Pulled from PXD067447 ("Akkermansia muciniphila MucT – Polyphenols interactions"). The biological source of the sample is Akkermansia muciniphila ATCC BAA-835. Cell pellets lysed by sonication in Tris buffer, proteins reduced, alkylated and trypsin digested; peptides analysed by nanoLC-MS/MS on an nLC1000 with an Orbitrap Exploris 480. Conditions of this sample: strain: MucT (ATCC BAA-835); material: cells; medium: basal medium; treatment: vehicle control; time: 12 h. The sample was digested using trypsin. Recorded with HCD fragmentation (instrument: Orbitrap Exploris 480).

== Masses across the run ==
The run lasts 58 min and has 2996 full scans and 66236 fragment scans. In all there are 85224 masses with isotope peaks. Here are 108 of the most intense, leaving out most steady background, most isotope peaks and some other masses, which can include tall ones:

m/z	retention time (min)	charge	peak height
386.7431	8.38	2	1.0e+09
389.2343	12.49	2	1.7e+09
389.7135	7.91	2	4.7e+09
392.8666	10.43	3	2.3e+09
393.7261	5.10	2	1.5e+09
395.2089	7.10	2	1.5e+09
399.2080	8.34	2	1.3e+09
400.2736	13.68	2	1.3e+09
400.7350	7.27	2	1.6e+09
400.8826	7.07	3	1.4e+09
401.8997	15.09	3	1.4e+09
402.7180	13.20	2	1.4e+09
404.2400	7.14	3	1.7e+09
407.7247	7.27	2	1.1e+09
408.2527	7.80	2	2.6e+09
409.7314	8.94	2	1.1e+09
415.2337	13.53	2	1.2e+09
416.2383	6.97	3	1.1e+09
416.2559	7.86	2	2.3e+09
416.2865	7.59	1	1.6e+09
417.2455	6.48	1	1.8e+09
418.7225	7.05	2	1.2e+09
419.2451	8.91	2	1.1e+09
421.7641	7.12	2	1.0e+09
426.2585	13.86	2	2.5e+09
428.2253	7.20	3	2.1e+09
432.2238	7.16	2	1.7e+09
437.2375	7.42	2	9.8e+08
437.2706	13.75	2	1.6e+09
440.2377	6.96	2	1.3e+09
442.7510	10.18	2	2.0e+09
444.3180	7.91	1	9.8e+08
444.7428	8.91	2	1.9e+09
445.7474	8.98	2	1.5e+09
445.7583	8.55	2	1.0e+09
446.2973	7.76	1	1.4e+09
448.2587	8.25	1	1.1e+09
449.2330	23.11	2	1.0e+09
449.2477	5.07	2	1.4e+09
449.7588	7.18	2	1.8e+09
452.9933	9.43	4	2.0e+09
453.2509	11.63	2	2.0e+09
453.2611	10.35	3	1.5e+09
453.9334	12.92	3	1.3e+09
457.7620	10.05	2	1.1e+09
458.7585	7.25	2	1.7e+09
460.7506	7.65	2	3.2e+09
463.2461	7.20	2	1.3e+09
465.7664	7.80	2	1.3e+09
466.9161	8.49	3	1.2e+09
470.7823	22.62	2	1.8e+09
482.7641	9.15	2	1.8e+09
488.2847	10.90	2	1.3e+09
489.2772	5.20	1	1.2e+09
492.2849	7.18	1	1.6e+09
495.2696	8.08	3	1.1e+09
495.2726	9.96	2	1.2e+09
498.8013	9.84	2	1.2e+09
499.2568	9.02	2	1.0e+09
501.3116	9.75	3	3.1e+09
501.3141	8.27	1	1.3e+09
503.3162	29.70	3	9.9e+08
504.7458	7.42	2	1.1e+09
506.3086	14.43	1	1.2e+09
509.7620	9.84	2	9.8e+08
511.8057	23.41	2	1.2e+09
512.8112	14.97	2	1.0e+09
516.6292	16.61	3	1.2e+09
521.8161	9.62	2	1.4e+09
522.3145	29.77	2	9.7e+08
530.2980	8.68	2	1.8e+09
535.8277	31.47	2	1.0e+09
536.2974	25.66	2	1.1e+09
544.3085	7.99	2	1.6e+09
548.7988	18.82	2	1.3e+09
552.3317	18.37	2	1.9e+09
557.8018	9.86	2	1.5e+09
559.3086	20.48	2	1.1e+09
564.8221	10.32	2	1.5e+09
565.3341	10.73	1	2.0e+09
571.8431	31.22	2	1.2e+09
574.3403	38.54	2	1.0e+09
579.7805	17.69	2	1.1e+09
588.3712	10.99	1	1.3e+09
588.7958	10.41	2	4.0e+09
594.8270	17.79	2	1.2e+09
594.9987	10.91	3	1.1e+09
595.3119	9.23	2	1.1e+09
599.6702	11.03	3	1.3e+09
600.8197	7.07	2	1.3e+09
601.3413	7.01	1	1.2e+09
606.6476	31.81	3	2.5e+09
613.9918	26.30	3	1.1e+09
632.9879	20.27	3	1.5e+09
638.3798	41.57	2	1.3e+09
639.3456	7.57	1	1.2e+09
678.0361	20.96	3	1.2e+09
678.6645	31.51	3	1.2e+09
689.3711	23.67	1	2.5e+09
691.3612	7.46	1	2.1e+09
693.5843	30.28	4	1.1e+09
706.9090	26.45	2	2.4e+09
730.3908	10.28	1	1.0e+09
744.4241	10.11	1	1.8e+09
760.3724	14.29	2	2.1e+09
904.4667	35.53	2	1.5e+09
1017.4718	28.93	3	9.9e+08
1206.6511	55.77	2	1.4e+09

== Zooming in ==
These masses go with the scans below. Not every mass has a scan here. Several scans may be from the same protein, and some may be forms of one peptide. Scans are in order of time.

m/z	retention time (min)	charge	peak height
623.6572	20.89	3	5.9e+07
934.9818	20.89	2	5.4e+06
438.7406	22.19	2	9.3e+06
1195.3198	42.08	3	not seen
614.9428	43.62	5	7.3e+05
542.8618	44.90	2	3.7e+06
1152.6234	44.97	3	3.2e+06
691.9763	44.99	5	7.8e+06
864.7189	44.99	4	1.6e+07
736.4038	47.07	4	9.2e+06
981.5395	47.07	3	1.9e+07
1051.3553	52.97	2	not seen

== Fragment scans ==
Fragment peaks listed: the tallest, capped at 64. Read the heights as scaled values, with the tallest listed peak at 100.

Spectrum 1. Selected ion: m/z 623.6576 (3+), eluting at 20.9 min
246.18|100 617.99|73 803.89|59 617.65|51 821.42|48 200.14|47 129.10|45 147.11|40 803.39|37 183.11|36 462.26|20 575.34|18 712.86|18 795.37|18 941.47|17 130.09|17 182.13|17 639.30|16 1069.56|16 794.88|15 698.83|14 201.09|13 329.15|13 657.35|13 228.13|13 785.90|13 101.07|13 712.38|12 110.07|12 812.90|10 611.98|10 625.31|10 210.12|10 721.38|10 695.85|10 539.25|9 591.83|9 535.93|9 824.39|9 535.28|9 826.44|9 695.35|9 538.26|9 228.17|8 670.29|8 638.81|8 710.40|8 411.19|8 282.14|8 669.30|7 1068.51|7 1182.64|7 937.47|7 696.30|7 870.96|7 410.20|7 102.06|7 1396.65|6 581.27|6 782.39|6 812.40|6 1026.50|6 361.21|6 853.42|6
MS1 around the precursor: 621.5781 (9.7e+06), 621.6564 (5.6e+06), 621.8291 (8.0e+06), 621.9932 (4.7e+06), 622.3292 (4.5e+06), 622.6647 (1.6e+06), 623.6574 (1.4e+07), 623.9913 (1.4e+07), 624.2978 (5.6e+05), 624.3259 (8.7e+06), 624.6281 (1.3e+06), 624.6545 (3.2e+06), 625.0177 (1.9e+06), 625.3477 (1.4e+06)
Candidate peptides:
1. QVAEQMLKDNHITDVK [0.99]
Fragment annotation: 147.11 (y1); 246.18 (y2); 361.21 (y3); 462.26 (y4); 575.34 (y5); 826.44 (y7); 941.47 (y8); 1069.56 (y9); 535.28 (y9 2+); 1182.64 (y10); 591.83 (y10 2+); 657.35 (y11 2+); 721.38 (y12 2+); 785.90 (y13 2+); 821.42 (y14 2+); 870.96 (y15 2+); 228.13 (b2); 812.40 (b14 2+); 129.10 (y1-H2O); 130.09 (y1-NH3); 228.17 (y2-H2O); 712.86 (y12-NH3 2+); 812.90 (y14-NH3 2+); 210.12 (b2-H2O); 282.14 (b3-NH3); 410.20 (b4-H2O); 411.19 (b4-NH3); 538.26 (b5-H2O); 539.25 (b5-NH3); 669.30 (b6-H2O); 670.29 (b6-NH3); 782.39 (b7-H2O); 1026.50 (b9-NH3); 638.81 (b11-H2O 2+); 639.30 (b11-NH3 2+); 695.35 (b12-H2O 2+); 695.85 (b12-NH3 2+); 803.39 (b14-H2O 2+); 803.89 (b14-NH3 2+); 101.07 (a1); 200.14 (a2); 617.65 (parent-H2O 3+); 617.99 (parent-NH3 3+); 201.09 (int AE); 329.15 (int AEQ); 102.06 (imm. E); 110.07 (imm. H)

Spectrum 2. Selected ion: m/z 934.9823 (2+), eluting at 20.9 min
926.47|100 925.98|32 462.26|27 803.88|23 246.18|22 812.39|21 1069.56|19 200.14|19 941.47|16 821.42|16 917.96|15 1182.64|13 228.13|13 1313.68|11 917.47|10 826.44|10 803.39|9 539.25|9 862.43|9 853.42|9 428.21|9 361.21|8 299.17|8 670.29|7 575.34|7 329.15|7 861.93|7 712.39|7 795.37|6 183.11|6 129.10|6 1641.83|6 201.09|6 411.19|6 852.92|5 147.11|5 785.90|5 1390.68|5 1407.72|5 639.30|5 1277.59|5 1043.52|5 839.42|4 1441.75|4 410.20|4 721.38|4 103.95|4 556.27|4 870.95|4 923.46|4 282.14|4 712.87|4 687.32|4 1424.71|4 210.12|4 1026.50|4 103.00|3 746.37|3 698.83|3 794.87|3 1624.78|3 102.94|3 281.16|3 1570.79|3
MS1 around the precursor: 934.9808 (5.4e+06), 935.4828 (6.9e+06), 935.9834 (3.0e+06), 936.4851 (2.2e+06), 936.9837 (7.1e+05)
Same neutral mass as scan 1, at another charge and at about the same time. Recurring here: scan 1's y7, y8, y9, y10, y12 2+, y13 2+, y14 2+ and y15 2+.
Candidate peptides:
1. QVAEQMLKDNHITDVK [0.99]
Fragment annotation: 147.11 (y1); 246.18 (y2); 361.21 (y3); 462.26 (y4); 575.34 (y5); 712.39 (y6); 826.44 (y7); 941.47 (y8); 1069.56 (y9); 1182.64 (y10); 1313.68 (y11); 1441.75 (y12); 721.38 (y12 2+); 1570.79 (y13); 785.90 (y13 2+); 1641.83 (y14); 821.42 (y14 2+); 870.95 (y15 2+); 228.13 (b2); 299.17 (b3); 428.21 (b4); 556.27 (b5); 687.32 (b6); 1043.52 (b9); 1407.72 (b12); 812.39 (b14 2+); 861.93 (b15 2+); 129.10 (y1-H2O); 923.46 (y8-H2O); 1424.71 (y12-NH3); 712.87 (y12-NH3 2+); 1624.78 (y14-NH3); 210.12 (b2-H2O); 281.16 (b3-H2O); 282.14 (b3-NH3); 410.20 (b4-H2O); 411.19 (b4-NH3); 539.25 (b5-NH3); 670.29 (b6-NH3); 1026.50 (b9-NH3); 1277.59 (b11-NH3); 639.30 (b11-NH3 2+); 1390.68 (b12-NH3); 746.37 (b13-NH3 2+); 803.39 (b14-H2O 2+); 803.88 (b14-NH3 2+); 852.92 (b15-H2O 2+); 853.42 (b15-NH3 2+); 200.14 (a2); 925.98 (parent-H2O 2+); 926.47 (parent-NH3 2+); 201.09 (int AE); 329.15 (int AEQ); 862.43 (b15 2+ isotope)

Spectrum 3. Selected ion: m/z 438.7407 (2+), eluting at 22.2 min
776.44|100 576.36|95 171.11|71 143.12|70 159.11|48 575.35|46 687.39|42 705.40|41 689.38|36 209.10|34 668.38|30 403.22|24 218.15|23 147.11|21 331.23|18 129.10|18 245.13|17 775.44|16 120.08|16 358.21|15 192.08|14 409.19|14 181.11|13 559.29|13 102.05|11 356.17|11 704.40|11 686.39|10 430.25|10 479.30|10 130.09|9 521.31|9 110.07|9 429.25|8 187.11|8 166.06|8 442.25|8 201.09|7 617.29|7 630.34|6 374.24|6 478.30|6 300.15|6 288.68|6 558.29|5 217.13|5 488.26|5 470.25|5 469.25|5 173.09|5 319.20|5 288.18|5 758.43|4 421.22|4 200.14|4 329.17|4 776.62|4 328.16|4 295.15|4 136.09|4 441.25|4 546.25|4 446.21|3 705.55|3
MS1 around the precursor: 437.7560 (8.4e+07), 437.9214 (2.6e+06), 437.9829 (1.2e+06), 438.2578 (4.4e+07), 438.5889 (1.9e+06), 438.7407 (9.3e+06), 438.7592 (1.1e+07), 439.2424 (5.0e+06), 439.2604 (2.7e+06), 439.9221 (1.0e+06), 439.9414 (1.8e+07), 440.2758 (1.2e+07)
Candidate peptides:
1. AHFFNLK [0.99]
Fragment annotation: 147.11 (y1); 374.24 (y3); 521.31 (y4); 668.38 (y5); 403.22 (y6 2+); 209.10 (b2); 356.17 (b3); 617.29 (b5); 129.10 (y1-H2O); 130.09 (y1-NH3); 181.11 (a2); 110.07 (imm. H); 120.08 (imm. F)
Looks chimeric with: VAEPFLAK/2 at m/z 437.76, with 171.11 (b2); 218.15 (y2); 300.15 (b3); 331.23 (y3); 478.30 (y4); 575.35 (y5); 704.40 (y6); 775.44 (y7)

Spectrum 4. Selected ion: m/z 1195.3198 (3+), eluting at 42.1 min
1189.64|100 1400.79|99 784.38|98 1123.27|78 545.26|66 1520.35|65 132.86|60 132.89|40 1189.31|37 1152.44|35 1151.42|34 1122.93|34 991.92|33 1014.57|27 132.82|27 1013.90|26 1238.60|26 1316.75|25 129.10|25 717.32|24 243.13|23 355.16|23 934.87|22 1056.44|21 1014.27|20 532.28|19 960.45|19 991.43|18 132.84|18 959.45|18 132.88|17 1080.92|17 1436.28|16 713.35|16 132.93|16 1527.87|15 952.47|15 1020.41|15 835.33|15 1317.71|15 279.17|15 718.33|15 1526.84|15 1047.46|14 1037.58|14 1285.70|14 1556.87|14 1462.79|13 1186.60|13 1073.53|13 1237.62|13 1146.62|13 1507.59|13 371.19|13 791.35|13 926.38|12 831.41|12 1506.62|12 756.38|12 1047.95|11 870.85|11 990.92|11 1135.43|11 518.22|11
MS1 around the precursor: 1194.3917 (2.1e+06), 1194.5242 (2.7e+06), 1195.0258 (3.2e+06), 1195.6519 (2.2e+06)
Candidate peptides:
1. KSEEAPAAPAPKPDDVVLLEQIRDILQKQADAK [0.90]
Fragment annotation: 532.28 (y5); 1285.70 (y11); 1526.84 (y13); 1316.75 (y23 2+); 1400.79 (y25 2+); 1436.28 (y26 2+); 1520.35 (y28 2+); 545.26 (b5); 713.35 (b7); 784.38 (b8); 952.47 (b10); 1462.79 (b27 2+); 129.10 (y1-H2O); 1146.62 (y20-H2O 2+); 1189.31 (parent-H2O 3+); 1189.64 (parent-NH3 3+); 371.19 (int LEQ)

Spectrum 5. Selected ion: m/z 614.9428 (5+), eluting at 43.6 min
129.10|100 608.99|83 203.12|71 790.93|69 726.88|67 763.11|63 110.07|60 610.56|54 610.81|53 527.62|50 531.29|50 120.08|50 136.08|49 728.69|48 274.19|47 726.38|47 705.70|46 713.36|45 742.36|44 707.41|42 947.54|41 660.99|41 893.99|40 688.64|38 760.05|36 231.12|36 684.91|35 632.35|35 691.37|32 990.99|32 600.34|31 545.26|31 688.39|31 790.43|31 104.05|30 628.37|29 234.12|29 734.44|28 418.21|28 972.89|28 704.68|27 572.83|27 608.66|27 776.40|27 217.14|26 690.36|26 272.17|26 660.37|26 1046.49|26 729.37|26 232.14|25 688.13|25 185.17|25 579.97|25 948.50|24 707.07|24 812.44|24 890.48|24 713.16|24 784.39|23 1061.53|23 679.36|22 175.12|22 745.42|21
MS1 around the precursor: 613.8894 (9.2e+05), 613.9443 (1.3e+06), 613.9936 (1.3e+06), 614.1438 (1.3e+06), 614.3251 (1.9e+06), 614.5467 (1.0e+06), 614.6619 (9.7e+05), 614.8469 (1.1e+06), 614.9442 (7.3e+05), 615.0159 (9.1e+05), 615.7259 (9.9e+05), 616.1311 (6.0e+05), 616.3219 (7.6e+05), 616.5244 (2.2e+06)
Relative to scan 4, this peptide measures about 513.26 Da lighter. Shared peaks include scan 4's b5, b7 and b8.
Candidate peptides:
1. KSEEAPAAPAPKPDDVVLLEQIRDILQK [0.90]
Fragment annotation: 628.37 (y10 2+); 684.91 (y11 2+); 734.44 (y12 2+); 947.54 (y16 2+); 707.07 (y18 3+); 763.11 (y20 3+); 545.26 (b5); 713.36 (b7); 784.39 (b8); 129.10 (y1-H2O); 890.48 (y15-NH3 2+); 707.41 (y18 3+ isotope)

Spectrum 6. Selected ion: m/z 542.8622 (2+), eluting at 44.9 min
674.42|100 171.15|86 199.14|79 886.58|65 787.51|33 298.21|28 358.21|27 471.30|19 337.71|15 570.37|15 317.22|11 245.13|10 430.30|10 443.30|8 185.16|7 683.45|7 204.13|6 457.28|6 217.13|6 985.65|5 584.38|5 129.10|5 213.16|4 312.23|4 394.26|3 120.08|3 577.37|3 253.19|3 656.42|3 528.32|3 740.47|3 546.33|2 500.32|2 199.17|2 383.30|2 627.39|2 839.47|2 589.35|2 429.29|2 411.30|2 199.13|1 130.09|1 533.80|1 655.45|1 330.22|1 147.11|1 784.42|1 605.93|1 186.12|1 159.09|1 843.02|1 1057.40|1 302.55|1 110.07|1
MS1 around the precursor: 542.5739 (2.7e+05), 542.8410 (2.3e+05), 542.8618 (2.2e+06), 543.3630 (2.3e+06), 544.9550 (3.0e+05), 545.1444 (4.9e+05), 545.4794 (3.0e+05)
Candidate peptides:
1. VVVLPFLIGK [0.99]
Fragment annotation: 147.11 (y1); 204.13 (y2); 317.22 (y3); 430.30 (y4); 577.37 (y5); 674.42 (y6); 337.71 (y6 2+); 787.51 (y7); 394.26 (y7 2+); 886.58 (y8); 985.65 (y9); 199.14 (b2); 298.21 (b3); 411.30 (b4); 129.10 (y1-H2O); 130.09 (y1-NH3); 186.12 (y2-H2O); 171.15 (a2); 383.30 (a4); 185.16 (int VL-CO); 213.16 (int VL); 217.13 (int PF-CO); 245.13 (int PF); 312.23 (int VVL); 358.21 (int LPF); 457.28 (int VLPF); 471.30 (int LPFL); 528.32 (int PFLIG); 120.08 (imm. F)

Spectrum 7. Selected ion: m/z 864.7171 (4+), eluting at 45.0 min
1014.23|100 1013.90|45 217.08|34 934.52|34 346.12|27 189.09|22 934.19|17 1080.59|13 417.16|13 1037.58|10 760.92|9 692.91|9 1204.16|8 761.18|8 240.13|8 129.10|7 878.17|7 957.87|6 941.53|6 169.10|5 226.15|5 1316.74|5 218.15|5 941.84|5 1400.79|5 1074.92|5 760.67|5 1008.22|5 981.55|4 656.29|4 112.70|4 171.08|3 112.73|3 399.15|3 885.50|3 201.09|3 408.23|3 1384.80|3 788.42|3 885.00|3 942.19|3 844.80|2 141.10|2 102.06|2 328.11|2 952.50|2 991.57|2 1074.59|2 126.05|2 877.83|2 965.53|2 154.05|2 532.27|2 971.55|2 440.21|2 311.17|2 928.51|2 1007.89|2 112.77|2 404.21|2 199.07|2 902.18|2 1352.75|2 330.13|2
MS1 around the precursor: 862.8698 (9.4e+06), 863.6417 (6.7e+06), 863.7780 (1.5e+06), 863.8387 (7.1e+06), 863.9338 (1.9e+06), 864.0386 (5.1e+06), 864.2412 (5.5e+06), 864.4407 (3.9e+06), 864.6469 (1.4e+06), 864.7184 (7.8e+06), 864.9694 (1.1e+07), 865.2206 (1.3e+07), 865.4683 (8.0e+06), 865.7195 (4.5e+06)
Against scan 4, the neutral mass is about 128.10 Da lighter. Shared peaks include scan 4's y5, y23 2+ and y25 2+. Moved by the same mass: scan 4's b5 to 417.16 (b4 here), b8 to 656.29 (b7 here).
Candidate peptides:
1. SEEAPAAPAPKPDDVVLLEQIRDILQKQADAK [0.90]
Fragment annotation: 218.15 (y2); 404.21 (y4); 532.27 (y5); 885.00 (y15 2+); 1204.16 (y21 2+); 1316.74 (y23 2+); 878.17 (y23 3+); 1400.79 (y25 2+); 934.19 (y25 3+); 957.87 (y26 3+); 981.55 (y27 3+); 1013.90 (y28 3+); 1037.58 (y29 3+); 1080.59 (y30 3+); 217.08 (b2); 346.12 (b3); 417.16 (b4); 656.29 (b7); 129.10 (y1-H2O); 199.07 (b2-H2O); 328.11 (b3-H2O); 399.15 (b4-H2O); 189.09 (a2); 141.10 (int AP-CO); 169.10 (int AP); 201.09 (int EA); 226.15 (int PK); 240.13 (int APA); 311.17 (int APAA); 330.13 (int EEA); 408.23 (int PAAPA); 102.06 (imm. E); 885.50 (y15 2+ isotope); 934.52 (y25 3+ isotope); 1014.23 (y28 3+ isotope)

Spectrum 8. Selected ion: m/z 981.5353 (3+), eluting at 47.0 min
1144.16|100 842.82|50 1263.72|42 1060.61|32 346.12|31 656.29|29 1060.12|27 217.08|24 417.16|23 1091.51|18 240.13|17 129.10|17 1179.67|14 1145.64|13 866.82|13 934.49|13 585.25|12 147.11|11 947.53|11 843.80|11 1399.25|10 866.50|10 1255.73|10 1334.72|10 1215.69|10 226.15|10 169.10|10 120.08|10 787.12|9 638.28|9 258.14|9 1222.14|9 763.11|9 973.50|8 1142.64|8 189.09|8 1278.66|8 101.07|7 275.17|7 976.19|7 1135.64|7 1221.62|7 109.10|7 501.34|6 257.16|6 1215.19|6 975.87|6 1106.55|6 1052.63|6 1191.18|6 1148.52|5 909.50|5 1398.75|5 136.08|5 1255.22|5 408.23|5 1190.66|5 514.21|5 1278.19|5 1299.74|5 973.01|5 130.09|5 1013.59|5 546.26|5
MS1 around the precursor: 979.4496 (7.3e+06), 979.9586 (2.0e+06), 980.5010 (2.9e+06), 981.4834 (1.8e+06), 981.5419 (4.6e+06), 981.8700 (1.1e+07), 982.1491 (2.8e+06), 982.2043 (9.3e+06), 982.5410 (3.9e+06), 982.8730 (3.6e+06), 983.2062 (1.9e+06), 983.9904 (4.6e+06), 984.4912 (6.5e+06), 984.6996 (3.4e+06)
Against scan 5, the neutral mass is about 128.09 Da lighter. The peaks in common include that scan's y16 2+. Moved by the same mass: scan 5's b5 to 417.16 (b4 here), b8 to 656.29 (b7 here).
Candidate peptides:
1. SEEAPAAPAPKPDDVVLLEQIRDILQK [0.99]
Fragment annotation: 147.11 (y1); 275.17 (y2); 501.34 (y4); 1013.59 (y8); 1142.64 (y9); 1255.73 (y10); 947.53 (y16 2+); 1060.12 (y18 2+); 1144.16 (y20 2+); 1179.67 (y21 2+); 1215.19 (y22 2+); 1263.72 (y23 2+); 866.50 (y24 3+); 909.50 (y25 3+); 217.08 (b2); 346.12 (b3); 417.16 (b4); 514.21 (b5); 585.25 (b6); 656.29 (b7); 1221.62 (b23 2+); 1278.19 (b24 2+); 1334.72 (b25 2+); 1398.75 (b26 2+); 129.10 (y1-H2O); 130.09 (y1-NH3); 257.16 (y2-H2O); 258.14 (y2-NH3); 1135.64 (y20-NH3 2+); 1255.22 (y23-NH3 2+); 638.28 (b7-H2O); 189.09 (a2); 975.87 (parent-NH3 3+); 169.10 (int AP); 226.15 (int PK); 240.13 (int APA); 408.23 (int PAAPA); 101.07 (imm. Q); 1215.69 (y22 2+ isotope); 1399.25 (b26 2+ isotope)

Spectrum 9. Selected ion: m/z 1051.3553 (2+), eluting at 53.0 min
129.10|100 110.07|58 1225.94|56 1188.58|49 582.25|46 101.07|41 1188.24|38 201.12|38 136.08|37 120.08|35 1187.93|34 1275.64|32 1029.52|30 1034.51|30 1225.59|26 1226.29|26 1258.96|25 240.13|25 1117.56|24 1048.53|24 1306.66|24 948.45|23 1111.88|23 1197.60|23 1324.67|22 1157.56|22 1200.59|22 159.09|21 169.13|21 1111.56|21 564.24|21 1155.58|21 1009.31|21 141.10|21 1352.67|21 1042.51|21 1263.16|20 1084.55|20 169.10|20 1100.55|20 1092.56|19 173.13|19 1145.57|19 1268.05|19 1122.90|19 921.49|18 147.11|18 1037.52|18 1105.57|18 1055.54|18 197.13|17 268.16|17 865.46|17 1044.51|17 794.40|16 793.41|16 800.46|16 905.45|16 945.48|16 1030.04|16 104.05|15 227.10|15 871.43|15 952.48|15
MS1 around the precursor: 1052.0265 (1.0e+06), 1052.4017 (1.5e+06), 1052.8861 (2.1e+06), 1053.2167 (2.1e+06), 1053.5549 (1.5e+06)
Candidate peptides: no reliable match

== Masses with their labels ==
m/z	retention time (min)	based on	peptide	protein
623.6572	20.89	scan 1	QVAEQMLKDNHITDVK	Peptidase membrane zinc metallopeptidase putative (B2UQJ2)
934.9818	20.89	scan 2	QVAEQMLKDNHITDVK	Peptidase membrane zinc metallopeptidase putative (B2UQJ2)
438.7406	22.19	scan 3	AHFFNLK	mscL
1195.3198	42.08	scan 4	KSEEAPAAPAPKPDDVVLLEQIRDILQKQADAK	mscL
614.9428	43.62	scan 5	KSEEAPAAPAPKPDDVVLLEQIRDILQK	mscL
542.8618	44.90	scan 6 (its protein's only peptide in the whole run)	VVVLPFLIGK	Cobalamin biosynthesis protein CbiX (B2UPX7) (rests on one peptide)
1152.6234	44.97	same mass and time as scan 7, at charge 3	SEEAPAAPAPKPDDVVLLEQIRDILQKQADAK	mscL
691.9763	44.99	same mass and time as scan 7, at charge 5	SEEAPAAPAPKPDDVVLLEQIRDILQKQADAK	mscL
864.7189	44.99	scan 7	SEEAPAAPAPKPDDVVLLEQIRDILQKQADAK	mscL
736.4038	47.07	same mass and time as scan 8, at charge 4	SEEAPAAPAPKPDDVVLLEQIRDILQK	mscL
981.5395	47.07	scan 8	SEEAPAAPAPKPDDVVLLEQIRDILQK	mscL
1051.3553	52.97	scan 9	unlabelled	-

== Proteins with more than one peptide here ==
- Scans 3, 4, 5, 7 and 8: 5 peptides of Large-conductance mechanosensitive channel (mscL, B2UQG9). These scans cover residues 2-8 and 105-137 of its 137 residues.